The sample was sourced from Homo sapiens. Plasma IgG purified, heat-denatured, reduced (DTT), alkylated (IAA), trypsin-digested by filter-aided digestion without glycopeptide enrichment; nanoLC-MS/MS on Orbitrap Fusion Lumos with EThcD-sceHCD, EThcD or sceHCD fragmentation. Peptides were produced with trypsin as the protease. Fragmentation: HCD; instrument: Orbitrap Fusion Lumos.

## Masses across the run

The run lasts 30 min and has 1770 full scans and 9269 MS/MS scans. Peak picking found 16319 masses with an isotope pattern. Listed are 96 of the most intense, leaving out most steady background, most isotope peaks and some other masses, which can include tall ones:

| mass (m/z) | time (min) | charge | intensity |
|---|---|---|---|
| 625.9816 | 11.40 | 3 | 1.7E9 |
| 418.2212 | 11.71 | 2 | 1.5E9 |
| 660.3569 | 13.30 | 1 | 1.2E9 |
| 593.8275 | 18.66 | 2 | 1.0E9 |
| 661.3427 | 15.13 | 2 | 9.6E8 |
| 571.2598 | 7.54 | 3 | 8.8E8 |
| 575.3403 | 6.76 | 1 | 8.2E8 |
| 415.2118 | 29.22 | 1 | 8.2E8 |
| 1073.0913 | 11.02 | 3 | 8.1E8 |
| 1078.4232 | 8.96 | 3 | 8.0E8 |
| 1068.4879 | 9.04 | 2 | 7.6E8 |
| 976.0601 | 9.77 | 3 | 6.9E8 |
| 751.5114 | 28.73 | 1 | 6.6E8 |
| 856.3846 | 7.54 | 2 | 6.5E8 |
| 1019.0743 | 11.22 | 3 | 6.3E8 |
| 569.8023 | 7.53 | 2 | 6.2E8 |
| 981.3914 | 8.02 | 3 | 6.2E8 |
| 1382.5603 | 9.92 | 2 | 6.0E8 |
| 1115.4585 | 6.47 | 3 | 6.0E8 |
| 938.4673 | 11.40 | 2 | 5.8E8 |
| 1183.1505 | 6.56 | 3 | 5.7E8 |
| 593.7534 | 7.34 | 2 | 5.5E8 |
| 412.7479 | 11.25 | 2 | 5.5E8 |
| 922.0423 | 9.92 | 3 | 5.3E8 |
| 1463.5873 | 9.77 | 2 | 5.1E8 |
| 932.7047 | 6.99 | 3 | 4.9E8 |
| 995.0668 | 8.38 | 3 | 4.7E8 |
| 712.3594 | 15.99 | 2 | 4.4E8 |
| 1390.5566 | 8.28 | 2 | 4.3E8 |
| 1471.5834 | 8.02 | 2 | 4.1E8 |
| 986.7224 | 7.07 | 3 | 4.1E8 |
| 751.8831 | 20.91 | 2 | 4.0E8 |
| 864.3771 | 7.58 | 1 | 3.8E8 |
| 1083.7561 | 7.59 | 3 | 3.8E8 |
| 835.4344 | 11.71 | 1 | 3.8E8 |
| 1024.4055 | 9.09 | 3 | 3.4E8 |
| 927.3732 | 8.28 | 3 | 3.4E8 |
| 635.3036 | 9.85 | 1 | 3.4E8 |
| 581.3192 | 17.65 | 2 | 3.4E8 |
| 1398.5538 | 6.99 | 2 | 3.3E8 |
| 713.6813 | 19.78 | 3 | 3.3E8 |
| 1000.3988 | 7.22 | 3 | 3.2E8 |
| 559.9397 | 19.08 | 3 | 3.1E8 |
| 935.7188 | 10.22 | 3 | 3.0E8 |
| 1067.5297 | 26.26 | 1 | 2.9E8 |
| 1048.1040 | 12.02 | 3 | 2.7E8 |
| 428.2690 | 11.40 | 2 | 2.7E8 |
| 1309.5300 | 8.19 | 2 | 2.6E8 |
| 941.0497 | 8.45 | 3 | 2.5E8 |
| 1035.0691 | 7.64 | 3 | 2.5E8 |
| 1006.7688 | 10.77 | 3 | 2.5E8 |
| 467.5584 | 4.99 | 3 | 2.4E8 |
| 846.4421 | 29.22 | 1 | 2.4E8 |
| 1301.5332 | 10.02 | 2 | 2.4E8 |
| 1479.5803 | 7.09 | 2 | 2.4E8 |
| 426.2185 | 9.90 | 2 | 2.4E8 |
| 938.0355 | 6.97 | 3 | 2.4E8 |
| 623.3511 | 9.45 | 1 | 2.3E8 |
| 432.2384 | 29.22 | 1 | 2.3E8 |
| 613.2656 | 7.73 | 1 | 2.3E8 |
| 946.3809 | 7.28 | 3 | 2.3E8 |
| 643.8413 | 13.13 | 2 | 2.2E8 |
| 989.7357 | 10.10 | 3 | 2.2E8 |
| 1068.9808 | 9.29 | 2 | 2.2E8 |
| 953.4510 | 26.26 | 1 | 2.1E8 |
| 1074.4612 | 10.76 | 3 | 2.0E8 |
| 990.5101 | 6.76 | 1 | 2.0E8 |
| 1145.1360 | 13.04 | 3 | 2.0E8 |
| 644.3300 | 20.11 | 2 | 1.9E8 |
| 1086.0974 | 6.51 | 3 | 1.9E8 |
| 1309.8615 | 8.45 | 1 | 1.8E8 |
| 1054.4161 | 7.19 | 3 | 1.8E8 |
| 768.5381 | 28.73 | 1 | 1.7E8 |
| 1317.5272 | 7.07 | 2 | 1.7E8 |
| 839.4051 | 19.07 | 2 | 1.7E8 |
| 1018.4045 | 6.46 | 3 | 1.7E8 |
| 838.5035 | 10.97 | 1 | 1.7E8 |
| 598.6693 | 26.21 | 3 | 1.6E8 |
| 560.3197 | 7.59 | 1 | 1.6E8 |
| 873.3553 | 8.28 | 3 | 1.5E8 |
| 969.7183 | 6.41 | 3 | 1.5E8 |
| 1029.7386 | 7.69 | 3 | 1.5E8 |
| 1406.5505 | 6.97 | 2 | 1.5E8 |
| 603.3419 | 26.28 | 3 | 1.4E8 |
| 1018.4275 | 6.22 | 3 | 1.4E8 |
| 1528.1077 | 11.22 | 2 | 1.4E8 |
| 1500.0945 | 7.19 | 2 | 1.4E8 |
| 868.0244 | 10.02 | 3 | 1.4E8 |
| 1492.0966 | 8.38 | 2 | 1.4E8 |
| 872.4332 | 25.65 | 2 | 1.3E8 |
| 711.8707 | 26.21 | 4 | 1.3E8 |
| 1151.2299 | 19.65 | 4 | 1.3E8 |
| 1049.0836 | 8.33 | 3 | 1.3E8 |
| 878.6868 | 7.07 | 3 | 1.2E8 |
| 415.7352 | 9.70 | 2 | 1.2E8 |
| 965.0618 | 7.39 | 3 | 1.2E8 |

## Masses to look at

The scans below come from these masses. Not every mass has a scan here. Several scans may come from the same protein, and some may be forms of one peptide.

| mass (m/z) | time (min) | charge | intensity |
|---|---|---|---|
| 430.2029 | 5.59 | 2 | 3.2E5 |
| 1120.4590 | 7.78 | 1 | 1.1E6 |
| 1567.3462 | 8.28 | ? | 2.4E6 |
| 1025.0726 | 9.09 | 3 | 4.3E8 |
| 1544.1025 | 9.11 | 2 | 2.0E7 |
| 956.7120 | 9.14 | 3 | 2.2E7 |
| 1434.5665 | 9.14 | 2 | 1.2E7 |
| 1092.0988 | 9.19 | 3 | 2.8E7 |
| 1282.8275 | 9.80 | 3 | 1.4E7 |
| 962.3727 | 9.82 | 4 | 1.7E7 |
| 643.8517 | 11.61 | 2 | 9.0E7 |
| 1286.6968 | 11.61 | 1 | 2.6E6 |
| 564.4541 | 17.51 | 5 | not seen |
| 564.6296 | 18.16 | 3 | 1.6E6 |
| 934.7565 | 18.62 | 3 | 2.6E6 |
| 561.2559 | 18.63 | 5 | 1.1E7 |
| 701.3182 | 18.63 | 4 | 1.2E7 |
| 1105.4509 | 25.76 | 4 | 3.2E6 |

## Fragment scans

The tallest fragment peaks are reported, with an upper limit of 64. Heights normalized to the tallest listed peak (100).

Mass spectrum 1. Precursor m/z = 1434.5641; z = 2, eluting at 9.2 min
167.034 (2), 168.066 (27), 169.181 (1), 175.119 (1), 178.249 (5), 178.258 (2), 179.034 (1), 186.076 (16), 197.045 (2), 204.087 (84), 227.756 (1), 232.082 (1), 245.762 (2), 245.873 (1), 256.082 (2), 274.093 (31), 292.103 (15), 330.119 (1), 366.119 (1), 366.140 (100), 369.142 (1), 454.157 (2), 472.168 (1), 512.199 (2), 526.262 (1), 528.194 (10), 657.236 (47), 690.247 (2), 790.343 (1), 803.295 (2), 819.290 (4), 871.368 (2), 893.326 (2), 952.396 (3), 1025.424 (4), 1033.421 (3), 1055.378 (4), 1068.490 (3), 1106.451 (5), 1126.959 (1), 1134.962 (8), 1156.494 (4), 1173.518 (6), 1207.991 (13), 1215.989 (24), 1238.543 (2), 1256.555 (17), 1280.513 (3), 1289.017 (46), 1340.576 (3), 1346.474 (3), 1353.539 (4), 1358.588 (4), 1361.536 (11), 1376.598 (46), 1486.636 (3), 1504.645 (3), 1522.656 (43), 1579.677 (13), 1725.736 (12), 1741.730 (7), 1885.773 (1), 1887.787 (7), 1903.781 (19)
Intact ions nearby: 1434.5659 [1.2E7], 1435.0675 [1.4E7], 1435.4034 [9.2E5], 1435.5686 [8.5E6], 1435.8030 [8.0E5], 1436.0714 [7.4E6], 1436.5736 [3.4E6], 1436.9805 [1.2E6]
Proposed peptides:
#1 EEQFN[+1694.6027]STYR (90%)
Source protein: Immunoglobulin heavy constant gamma 4 (IGHG4, P01861)
Marked peaks: HexNAc-2H2O (168.066), y(1) (175.119), HexNAc-H2O (186.076), HexNAc (204.087), NeuAc-H2O (274.093), NeuAc (292.103), HexHexNAc (366.140), b(3)-H2O (369.142), HexHexNAcFuc (512.199), y(4) (526.262), Hex2HexNAc (528.194), HexHexNAcNeuAc (657.236), Y2^2 (790.343), Y3^2 (871.368), Y4^2 (952.396), Y5^2 (1033.421), Y0 (1173.518), Y1 (1376.598), Y1+Fuc (1522.656), Y2 (1579.677), Y2+Fuc (1725.736), Y3 (1741.730), Y4 (1903.781)

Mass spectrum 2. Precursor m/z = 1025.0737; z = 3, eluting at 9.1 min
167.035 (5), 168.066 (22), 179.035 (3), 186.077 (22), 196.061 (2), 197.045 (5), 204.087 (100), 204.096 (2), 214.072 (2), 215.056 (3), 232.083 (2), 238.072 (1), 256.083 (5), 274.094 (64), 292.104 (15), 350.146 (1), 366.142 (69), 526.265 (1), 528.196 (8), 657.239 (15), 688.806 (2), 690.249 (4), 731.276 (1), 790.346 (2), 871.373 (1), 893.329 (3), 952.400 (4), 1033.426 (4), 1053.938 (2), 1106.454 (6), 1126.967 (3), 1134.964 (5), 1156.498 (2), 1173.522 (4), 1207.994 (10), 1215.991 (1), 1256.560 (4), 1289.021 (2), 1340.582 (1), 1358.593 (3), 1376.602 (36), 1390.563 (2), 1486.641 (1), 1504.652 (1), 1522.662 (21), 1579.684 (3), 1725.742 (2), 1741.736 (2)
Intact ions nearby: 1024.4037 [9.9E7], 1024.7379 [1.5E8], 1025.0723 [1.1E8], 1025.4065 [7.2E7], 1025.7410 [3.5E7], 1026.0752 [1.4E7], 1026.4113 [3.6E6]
Proposed peptides: not identified

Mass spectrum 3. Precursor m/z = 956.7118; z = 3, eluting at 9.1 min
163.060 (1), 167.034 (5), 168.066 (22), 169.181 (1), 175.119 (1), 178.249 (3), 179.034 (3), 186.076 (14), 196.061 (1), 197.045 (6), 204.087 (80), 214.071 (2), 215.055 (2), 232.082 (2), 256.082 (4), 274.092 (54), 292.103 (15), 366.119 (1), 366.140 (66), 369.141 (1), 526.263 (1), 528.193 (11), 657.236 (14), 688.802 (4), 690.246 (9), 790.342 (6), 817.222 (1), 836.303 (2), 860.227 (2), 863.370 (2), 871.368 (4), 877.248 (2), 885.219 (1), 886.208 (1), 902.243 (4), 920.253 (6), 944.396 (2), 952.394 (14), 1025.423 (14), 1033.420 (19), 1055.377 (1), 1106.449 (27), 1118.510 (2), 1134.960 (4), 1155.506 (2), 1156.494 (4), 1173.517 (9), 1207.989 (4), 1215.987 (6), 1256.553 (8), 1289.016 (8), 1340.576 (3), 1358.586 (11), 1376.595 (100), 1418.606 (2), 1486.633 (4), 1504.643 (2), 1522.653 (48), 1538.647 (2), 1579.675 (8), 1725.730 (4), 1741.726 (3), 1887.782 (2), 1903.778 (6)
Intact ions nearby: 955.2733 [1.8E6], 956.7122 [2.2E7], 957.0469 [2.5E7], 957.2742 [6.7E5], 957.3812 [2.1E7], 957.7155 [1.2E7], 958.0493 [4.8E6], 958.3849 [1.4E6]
Proposed peptides:
#1 EEQFN[+1694.6027]STYR (90%)
Source protein: Immunoglobulin heavy constant gamma 4 (IGHG4, P01861)
Marked peaks: HexNAc-2H2O (168.066), y(1) (175.119), HexNAc-H2O (186.076), HexNAc (204.087), NeuAc-H2O (274.092), NeuAc (292.103), HexHexNAc (366.140), b(3)-H2O (369.141), y(4) (526.263), Hex2HexNAc (528.193), HexHexNAcNeuAc (657.236), Y1^2 (688.802), Y2^2 (790.342), Y2+Fuc^2 (863.370), Y3^2 (871.368), Y4^2 (952.394), Y5^2 (1033.420), Y0 (1173.517), Y1 (1376.595), Y1+Fuc (1522.653), Y2 (1579.675), Y2+Fuc (1725.730), Y3 (1741.726), Y4 (1903.778)

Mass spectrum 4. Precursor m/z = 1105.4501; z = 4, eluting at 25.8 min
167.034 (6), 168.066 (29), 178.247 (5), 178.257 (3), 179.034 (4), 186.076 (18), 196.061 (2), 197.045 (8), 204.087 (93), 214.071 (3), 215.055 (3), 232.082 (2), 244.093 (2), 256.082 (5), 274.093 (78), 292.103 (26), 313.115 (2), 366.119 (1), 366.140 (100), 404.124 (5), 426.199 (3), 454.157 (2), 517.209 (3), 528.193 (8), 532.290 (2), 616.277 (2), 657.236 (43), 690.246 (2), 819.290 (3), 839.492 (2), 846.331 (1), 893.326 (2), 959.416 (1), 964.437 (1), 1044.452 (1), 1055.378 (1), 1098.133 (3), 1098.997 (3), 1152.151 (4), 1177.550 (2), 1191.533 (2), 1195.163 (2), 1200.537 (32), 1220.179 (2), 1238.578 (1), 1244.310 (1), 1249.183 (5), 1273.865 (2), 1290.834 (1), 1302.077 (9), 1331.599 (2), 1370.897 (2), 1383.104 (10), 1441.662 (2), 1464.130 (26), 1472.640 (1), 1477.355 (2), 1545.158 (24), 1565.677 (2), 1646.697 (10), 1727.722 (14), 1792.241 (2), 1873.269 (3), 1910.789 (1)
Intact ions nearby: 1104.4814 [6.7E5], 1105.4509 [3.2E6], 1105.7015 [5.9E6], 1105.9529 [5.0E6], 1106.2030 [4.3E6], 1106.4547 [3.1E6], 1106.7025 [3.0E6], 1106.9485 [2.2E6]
Proposed peptides:
#1 DQC[+57.0215]IVDDITYNVNDTFHK plus an N-glycan near 2222 Da; its composition is open (90%)
Source protein: Fibronectin (FN1, P02751)
Marked peaks: HexNAc-2H2O (168.066), HexNAc-H2O (186.076), HexNAc (204.087), b(2) (244.093), NeuAc-H2O (274.093), NeuAc (292.103), HexHexNAc (366.140), b(3) (404.124), b(4) (517.209), Hex2HexNAc (528.193), y(4) (532.290), b(5) (616.277), HexHexNAcNeuAc (657.236), b(7) (846.331), b(8) (959.416), Y0^2 (1098.997), Y1^2 (1200.537), y(10) (1238.578), Y2^2 (1302.077), Y3^2 (1383.104), Y4^2 (1464.130), Y5^2 (1545.158)

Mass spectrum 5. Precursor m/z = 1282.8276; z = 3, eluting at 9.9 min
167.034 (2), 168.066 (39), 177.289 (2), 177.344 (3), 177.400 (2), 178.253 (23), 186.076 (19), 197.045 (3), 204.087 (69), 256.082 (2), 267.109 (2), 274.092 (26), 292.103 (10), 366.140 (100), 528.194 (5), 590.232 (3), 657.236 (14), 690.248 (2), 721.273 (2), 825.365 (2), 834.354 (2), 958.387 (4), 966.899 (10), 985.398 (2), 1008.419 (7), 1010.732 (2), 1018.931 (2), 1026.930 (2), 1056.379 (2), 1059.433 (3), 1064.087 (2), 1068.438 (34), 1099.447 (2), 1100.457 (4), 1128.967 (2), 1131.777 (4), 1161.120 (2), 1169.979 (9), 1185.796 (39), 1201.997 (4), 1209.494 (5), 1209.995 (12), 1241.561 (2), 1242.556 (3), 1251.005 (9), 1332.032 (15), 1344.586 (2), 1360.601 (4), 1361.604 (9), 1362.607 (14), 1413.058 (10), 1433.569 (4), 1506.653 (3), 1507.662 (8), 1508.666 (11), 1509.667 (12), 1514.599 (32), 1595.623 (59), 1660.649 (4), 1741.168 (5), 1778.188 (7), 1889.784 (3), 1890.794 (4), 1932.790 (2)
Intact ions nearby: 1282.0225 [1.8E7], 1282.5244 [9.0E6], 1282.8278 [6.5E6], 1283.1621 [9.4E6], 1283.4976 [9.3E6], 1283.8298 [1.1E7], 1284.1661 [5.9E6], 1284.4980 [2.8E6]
Proposed peptides:
#1 HEEGHMLNC[+57.0215]TC[+57.0215]FGQGR plus an N-glycan near 1914 Da; its composition is open (90%)
Source protein: Fibronectin (FN1, P02751)
Marked peaks: HexNAc-2H2O (168.066), HexNAc-H2O (186.076), HexNAc (204.087), b(2) (267.109), NeuAc-H2O (274.092), NeuAc (292.103), HexHexNAc (366.140), Hex2HexNAc (528.194), b(5) (590.232), HexHexNAcNeuAc (657.236), b(6) (721.273), y(7) (825.365), b(7) (834.354), Y0^2 (966.899), y(8) (985.398), Y1^2 (1068.438), y(9) (1099.447), Y2^2 (1169.979), b(10) (1209.494), Y3^2 (1251.005), Y4^2 (1332.032), Y5^2 (1413.058), Y0 (1932.790)

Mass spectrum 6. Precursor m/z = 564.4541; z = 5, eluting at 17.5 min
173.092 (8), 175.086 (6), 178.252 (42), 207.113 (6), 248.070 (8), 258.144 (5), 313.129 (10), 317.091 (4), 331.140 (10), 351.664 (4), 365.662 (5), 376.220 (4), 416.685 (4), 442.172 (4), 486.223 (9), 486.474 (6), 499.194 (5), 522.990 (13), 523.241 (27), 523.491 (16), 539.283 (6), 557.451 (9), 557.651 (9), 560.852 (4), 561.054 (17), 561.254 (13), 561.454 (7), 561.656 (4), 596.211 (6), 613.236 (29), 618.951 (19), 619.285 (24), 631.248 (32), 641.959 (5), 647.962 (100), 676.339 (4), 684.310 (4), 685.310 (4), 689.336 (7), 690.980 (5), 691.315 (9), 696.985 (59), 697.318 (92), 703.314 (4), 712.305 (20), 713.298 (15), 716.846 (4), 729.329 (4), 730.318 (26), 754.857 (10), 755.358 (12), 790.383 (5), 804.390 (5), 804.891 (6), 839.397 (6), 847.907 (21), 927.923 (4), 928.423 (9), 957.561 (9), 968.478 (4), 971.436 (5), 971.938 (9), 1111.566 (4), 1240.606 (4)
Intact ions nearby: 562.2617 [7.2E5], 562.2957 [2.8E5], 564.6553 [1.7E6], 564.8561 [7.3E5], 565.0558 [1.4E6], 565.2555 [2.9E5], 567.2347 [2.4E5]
Proposed peptides:
#1 W[+15.9949]QEGNVFSC[+57.0215]SVMHEALHNHYTQK (60%)
#2 QW[+15.9949]EGNVFSC[+57.0215]SVMHEALHNHYTQK (10%)
#3 none of these (30%)
Source protein: Immunoglobulin heavy constant gamma 4 (IGHG4, P01861), if the peptide is right
Marked peaks, assuming the first: a(1) (175.086), internal SC[+57.0215] (248.070), y(2)-NH3 (258.144), b(2)-H2O (313.129), b(2) (331.140), y(3) (376.220), b(3)-H2O (442.172), b(4)-H2O (499.194), y(4) (539.283), precursor-H2O^5 (560.852), precursor-NH3^5 (561.054), precursor-NH3^5 13C (561.254), precursor-NH3^5 13C2 (561.454), precursor-NH3^5 13C3 (561.656), b(5)-H2O (613.236), y(15)^3 (618.951), y(15)^3 13C (619.285), b(5) (631.248), y(16)^3 (647.962), y(5) (676.339), y(11)^2 (689.336), y(17)^3 (696.985), y(17)^3 13C (697.318), b(6)-H2O (712.305), b(6) (730.318), y(12)^2 (754.857), y(12)^2 13C (755.358), y(6) (790.383), y(13)^2 (804.390), y(13)^2 13C (804.891), y(14)-NH3^2 (839.397), y(14)^2 (847.907), y(15)^2 (927.923), y(15)^2 13C (928.423), y(16)^2 (971.436), y(16)^2 13C (971.938), y(9) (1111.566), y(10) (1240.606)

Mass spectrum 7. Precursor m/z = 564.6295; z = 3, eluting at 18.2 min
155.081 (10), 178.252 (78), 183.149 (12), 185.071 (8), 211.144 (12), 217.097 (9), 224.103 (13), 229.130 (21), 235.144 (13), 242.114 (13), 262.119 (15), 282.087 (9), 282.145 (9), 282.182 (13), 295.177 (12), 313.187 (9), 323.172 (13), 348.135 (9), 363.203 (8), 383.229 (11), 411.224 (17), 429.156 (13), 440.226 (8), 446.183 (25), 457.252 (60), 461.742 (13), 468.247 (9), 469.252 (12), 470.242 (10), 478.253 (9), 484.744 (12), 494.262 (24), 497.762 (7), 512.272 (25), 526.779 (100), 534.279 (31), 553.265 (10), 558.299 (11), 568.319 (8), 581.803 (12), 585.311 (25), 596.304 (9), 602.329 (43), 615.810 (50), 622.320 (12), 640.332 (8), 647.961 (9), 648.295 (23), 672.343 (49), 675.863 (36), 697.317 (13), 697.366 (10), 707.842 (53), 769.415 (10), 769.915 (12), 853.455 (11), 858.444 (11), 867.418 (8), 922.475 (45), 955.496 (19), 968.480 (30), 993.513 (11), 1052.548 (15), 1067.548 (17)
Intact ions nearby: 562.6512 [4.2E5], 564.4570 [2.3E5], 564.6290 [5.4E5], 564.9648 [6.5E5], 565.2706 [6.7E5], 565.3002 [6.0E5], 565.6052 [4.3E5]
Proposed peptides:
#1 TPAATKPEMTTTAKDK with an M+1 precursor (40%)
#2 none of these (60%)
Source protein: Proteoglycan 4 (PRG4, Q92954), if the peptide is right
Marked peaks: b(4)-H2O (323.172), precursor-H2O^3 (558.299), b(12)^2 (615.810), y(12)^2 (675.863)

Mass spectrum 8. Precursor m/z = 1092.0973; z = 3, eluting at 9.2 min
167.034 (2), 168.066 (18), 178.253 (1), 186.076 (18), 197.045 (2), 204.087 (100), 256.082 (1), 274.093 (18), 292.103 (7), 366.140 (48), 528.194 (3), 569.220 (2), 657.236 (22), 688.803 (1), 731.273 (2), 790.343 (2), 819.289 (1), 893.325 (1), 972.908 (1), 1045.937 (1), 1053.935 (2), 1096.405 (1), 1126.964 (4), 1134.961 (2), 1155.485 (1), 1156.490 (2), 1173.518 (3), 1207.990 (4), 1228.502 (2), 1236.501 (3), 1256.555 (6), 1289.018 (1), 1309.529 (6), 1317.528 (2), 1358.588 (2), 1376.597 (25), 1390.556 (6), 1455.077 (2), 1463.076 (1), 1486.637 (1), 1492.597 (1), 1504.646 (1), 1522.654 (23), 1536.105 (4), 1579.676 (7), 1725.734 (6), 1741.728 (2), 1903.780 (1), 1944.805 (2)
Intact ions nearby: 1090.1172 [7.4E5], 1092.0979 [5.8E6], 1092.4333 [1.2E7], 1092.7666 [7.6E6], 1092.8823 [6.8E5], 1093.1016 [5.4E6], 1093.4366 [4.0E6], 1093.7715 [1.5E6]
Proposed peptides: no reliable match

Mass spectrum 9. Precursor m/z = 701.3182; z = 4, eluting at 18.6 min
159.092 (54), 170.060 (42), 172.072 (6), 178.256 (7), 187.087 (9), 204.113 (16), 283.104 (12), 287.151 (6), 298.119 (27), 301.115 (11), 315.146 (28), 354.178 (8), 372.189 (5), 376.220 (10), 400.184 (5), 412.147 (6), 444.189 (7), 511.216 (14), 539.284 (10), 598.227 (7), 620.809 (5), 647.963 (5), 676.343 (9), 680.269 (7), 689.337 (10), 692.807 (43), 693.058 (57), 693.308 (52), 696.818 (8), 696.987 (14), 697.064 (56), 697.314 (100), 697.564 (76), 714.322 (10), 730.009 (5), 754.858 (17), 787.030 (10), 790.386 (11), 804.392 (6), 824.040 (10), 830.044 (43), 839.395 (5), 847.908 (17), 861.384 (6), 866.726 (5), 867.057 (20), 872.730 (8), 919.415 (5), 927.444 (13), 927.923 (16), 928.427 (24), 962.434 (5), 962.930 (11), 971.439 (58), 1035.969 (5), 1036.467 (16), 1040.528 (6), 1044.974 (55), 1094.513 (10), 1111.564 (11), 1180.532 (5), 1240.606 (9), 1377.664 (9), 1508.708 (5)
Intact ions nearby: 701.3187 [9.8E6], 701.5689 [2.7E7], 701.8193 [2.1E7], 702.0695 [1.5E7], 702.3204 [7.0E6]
Proposed peptides:
#1 WQEGNVFSC[+57.0215]SVMHEALHNHYTQK (99%)
Source protein: Immunoglobulin heavy constant gamma 4 (IGHG4, P01861)
Marked peaks: W immonium (159.092), internal GN (172.072), internal EGN-H2O (283.104), a(2) (287.151), b(2)-NH3 (298.119), internal EGN (301.115), b(2) (315.146), y(3) (376.220), internal EGNV (400.184), b(3) (444.189), y(4) (539.284), b(5)-NH3 (598.227), y(10)^2 (620.809), y(16)^3 (647.963), y(5) (676.343), y(11)^2 (689.337), precursor-H2O^4 (696.818), y(17)^3 (696.987), precursor-NH3^4 (697.064), precursor-NH3^4 13C (697.314), precursor-NH3^4 13C2 (697.564), b(6) (714.322), y(18)^3 (730.009), y(12)^2 (754.858), y(20)^3 (787.030), y(6) (790.386), y(13)^2 (804.392), y(21)^3 (830.044), y(14)-NH3^2 (839.395), y(14)^2 (847.908), b(7) (861.384), y(22)^3 (872.730), y(15)-NH3^2 (919.415), y(7) (927.444), y(15)^2 (927.923), y(15)^2 13C (928.427), y(16)-H2O^2 (962.434), y(16)-NH3^2 (962.930), y(16)^2 (971.439), y(17)-H2O^2 (1035.969), y(17)-NH3^2 (1036.467), y(8) (1040.528), y(17)^2 (1044.974), y(18)^2 (1094.513), y(9) (1111.564), y(10) (1240.606), y(11) (1377.664), y(12) (1508.708)

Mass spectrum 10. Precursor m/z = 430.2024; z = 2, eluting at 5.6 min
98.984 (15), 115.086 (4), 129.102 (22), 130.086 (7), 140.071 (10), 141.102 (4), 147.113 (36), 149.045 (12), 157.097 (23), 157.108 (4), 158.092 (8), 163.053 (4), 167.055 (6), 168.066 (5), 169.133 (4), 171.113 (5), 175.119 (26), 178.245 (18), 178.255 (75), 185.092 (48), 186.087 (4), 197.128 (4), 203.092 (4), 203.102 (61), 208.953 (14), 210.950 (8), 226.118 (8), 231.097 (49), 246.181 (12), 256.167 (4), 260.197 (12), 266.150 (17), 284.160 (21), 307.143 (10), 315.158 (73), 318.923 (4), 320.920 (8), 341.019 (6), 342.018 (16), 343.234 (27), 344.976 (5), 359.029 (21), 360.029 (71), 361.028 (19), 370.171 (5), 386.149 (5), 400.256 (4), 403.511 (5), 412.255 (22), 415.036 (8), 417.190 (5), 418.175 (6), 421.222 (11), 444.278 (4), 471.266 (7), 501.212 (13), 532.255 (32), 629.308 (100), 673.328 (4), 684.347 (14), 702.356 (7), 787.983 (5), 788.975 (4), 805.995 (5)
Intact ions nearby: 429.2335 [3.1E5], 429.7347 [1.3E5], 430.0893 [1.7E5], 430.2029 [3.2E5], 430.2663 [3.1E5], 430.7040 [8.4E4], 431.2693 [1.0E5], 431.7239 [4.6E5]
Proposed peptides:
#1 TEPPQC[+57.0215]K (90%)
Source protein: Complement factor H (CFH, P08603) (or a close relative)
Marked peaks: y(1)-H2O (129.102), y(1)-NH3 (130.086), y(1) (147.113), a(2) (203.102), b(2) (231.097), y(2) (307.143), y(5)^2 (315.158), internal PQC[+57.0215] (386.149), y(3)-H2O (417.190), y(3)-NH3 (418.175), y(4) (532.255), y(5) (629.308)

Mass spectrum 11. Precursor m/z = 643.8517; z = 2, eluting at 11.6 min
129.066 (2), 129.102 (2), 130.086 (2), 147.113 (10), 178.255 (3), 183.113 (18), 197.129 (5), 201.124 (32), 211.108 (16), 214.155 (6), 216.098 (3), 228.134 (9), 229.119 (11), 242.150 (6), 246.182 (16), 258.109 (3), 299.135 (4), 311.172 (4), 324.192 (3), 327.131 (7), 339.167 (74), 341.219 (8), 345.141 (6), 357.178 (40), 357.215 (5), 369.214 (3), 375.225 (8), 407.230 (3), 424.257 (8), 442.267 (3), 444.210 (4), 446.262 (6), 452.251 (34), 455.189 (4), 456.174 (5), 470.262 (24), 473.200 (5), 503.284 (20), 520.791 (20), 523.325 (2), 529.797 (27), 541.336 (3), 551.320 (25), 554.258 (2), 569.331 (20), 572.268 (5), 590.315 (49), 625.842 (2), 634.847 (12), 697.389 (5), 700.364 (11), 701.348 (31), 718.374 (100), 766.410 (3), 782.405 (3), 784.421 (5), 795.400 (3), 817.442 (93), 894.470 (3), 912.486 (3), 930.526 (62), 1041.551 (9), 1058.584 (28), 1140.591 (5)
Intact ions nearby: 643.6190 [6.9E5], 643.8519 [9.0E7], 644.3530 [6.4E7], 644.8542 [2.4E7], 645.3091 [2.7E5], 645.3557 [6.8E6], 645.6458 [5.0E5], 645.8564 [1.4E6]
Proposed peptides:
#1 EVQLVQSGAEVK (99%)
Source protein: Immunoglobulin heavy variable 5-51 (IGHV5-51, A0A0C4DH38) (or a close relative)
Marked peaks: internal GA (129.066), y(1)-H2O (129.102), y(1)-NH3 (130.086), y(1) (147.113), a(2) (201.124), b(2)-H2O (211.108), internal QL-CO (214.155), internal QS (216.098), internal VQ (228.134), b(2) (229.119), internal QL (242.150), y(2) (246.182), internal GAE (258.109), b(3)-H2O (339.167), internal VQL (341.219), internal SGAE (345.141), b(3) (357.178), y(3)-H2O (357.215), y(3) (375.225), a(4) (442.267), y(4) (446.262), b(4)-H2O (452.251), b(4) (470.262), y(5) (503.284), y(10)-H2O^2 (520.791), y(10)^2 (529.797), a(5) (541.336), b(5)-H2O (551.320), b(5) (569.331), y(6) (590.315), precursor-H2O^2 (634.847), b(6) (697.389), y(7)-H2O (700.364), y(7)-NH3 (701.348), y(7) (718.374), b(7)-H2O (766.410), b(7) (784.421), y(8) (817.442), b(9)-H2O (894.470), b(9) (912.486), y(9) (930.526), y(10)-NH3 (1041.551), y(10) (1058.584), b(11) (1140.591)

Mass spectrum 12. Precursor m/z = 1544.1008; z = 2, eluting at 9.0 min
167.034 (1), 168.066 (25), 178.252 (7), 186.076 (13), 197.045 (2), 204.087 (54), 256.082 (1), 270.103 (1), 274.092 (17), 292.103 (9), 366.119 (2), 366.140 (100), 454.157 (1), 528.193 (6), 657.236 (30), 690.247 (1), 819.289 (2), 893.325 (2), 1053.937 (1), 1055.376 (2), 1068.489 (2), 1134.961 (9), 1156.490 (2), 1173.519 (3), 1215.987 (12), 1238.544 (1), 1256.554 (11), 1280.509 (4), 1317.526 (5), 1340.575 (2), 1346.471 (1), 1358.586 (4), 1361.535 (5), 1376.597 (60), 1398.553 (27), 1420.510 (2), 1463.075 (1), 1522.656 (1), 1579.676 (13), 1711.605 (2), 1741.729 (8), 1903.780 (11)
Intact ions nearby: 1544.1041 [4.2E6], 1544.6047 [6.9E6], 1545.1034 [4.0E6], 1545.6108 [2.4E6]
Proposed peptides: unassigned

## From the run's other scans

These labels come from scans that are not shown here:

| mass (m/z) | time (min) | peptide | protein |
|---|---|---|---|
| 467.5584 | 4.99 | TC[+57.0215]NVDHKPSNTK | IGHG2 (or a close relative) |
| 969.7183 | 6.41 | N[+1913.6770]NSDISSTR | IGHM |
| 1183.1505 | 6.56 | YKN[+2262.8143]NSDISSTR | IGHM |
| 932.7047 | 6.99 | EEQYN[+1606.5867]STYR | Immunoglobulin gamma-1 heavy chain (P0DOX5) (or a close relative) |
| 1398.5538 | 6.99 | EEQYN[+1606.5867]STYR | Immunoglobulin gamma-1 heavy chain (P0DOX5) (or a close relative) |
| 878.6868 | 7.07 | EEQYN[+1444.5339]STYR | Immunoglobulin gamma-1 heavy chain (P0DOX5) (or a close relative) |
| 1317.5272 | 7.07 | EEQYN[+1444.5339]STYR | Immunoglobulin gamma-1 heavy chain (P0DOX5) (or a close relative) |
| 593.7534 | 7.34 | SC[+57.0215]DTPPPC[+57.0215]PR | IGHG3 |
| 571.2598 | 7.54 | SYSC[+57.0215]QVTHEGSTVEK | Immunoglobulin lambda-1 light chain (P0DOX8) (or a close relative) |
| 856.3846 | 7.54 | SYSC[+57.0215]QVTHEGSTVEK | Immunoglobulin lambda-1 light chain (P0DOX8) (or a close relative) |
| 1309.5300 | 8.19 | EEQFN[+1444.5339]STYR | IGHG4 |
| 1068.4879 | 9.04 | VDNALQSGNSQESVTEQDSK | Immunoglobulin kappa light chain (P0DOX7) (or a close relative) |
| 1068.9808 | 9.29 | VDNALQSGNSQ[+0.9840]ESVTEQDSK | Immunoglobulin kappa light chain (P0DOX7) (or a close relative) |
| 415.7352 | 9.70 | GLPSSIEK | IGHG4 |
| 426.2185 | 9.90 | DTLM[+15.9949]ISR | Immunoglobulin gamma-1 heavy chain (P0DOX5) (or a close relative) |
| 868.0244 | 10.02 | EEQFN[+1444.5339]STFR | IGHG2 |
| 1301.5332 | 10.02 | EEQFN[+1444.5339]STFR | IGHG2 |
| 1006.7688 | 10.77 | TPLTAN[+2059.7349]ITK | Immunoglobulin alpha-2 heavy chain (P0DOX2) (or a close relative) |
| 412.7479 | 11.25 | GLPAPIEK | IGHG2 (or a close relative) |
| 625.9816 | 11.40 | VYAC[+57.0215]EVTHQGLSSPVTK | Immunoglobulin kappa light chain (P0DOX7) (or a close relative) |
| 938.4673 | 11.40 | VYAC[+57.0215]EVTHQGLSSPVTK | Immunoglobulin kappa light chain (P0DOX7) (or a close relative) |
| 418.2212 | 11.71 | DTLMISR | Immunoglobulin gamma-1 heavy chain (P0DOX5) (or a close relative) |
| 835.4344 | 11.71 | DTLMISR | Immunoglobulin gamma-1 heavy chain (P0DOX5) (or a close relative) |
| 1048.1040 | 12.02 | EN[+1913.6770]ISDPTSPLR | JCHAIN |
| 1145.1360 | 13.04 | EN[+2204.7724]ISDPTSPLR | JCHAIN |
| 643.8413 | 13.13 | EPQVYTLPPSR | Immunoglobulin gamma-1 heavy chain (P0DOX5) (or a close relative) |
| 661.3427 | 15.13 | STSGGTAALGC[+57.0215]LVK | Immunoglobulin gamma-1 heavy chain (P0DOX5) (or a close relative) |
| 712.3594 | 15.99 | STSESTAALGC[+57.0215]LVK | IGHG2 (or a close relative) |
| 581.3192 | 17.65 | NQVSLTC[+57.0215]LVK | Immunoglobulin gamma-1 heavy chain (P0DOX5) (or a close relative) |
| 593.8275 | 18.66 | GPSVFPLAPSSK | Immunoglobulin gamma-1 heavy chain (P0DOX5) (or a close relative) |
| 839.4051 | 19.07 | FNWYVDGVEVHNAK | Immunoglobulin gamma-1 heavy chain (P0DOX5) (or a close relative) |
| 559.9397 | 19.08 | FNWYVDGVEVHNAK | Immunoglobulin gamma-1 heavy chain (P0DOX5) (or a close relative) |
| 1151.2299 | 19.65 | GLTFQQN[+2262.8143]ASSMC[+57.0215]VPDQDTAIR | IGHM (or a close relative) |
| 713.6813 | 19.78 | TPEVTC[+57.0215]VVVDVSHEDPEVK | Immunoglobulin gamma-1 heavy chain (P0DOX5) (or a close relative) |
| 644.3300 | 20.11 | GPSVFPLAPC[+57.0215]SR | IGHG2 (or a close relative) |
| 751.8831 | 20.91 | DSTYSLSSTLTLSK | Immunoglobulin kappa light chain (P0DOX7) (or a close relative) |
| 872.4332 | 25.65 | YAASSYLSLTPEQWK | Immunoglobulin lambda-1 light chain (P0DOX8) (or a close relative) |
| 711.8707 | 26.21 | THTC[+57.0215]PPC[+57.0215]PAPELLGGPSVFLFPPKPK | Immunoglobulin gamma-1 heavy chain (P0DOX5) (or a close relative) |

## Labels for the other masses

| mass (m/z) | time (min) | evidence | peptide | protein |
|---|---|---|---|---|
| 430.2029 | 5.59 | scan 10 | TEPPQC[+57.0215]K | CFH (or a close relative) |
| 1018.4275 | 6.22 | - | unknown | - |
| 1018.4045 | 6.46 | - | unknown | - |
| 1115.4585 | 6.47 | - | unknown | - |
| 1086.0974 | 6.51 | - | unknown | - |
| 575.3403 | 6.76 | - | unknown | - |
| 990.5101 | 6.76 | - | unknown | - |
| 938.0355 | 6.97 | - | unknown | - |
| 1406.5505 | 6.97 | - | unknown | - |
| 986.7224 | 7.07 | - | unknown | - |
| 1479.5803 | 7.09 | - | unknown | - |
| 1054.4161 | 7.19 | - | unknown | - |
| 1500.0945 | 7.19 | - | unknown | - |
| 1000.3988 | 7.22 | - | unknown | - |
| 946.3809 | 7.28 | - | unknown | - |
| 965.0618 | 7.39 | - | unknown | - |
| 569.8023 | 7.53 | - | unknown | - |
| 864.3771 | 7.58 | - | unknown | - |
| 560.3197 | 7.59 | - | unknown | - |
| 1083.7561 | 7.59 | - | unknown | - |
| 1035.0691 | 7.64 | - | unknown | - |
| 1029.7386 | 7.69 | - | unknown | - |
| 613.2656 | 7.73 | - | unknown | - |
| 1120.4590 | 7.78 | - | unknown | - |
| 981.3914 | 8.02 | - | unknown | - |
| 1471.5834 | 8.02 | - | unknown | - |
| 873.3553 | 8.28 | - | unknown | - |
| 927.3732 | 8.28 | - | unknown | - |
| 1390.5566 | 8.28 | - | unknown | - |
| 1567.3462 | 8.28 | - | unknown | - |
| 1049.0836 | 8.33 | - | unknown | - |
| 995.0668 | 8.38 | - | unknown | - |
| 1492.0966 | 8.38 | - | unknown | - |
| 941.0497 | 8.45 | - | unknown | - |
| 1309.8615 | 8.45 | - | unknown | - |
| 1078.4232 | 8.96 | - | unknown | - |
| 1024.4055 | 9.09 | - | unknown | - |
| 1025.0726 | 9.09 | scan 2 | unknown | - |
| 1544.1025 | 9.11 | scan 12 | unknown | - |
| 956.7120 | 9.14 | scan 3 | EEQFN[+1694.6027]STYR | IGHG4 |
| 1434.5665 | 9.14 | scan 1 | EEQFN[+1694.6027]STYR | IGHG4 |
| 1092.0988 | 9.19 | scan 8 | unknown | - |
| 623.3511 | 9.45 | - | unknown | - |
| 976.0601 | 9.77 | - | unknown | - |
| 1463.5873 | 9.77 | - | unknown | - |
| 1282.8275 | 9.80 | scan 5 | HEEGHMLNC[+57.0215]TC[+57.0215]FGQGR, glycosylated (about 1914 Da of glycan, composition uncertain) | FN1 |
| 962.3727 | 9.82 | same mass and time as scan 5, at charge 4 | HEEGHMLNC[+57.0215]TC[+57.0215]FGQGR plus an N-glycan near 1914 Da; its composition is open | FN1 |
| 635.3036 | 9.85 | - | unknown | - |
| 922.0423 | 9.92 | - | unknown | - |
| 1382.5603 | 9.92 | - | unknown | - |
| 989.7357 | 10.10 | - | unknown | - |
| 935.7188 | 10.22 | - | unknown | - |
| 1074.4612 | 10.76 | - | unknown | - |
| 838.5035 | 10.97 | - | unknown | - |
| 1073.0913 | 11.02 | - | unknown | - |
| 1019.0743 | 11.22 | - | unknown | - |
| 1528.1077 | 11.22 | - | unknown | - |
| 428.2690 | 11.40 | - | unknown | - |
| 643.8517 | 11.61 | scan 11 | EVQLVQSGAEVK | IGHV5-51 (or a close relative) |
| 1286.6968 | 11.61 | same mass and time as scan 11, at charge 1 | EVQLVQSGAEVK | IGHV5-51 (or a close relative) |
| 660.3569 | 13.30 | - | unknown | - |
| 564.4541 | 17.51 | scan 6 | W[+15.9949]QEGNVFSC[+57.0215]SVMHEALHNHYTQK (uncertain) | IGHG4, if the peptide is right |
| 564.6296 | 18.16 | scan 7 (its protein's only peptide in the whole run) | TPAATKPEMTTTAKDK with an M+1 precursor (only a guess) | PRG4, if the peptide is right (rests on one peptide) |
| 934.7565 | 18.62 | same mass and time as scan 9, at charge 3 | WQEGNVFSC[+57.0215]SVMHEALHNHYTQK | IGHG4 |
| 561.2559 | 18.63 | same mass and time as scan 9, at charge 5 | WQEGNVFSC[+57.0215]SVMHEALHNHYTQK | IGHG4 |
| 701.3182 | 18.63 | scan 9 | WQEGNVFSC[+57.0215]SVMHEALHNHYTQK | IGHG4 |
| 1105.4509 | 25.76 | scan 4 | DQC[+57.0215]IVDDITYNVNDTFHK plus an N-glycan near 2222 Da; its composition is open | FN1 |
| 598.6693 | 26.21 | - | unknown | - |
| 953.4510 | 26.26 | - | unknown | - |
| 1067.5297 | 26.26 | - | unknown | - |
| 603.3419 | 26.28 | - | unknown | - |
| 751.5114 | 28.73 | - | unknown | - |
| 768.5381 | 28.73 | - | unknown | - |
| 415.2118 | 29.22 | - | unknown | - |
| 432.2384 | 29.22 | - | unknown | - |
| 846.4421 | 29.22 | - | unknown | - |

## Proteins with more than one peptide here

- Scans 1, 3 and 9: 2 peptides of Immunoglobulin heavy constant gamma 4 (IGHG4, P01861). These scans cover residues 173-181 and 297-319 of its 396 residues. Scan 6 may belong here too.
- Scans 4 and 5: 2 peptides of Fibronectin (FN1, P02751). These scans cover residues 516-533 and 535-550 of its 2477 residues.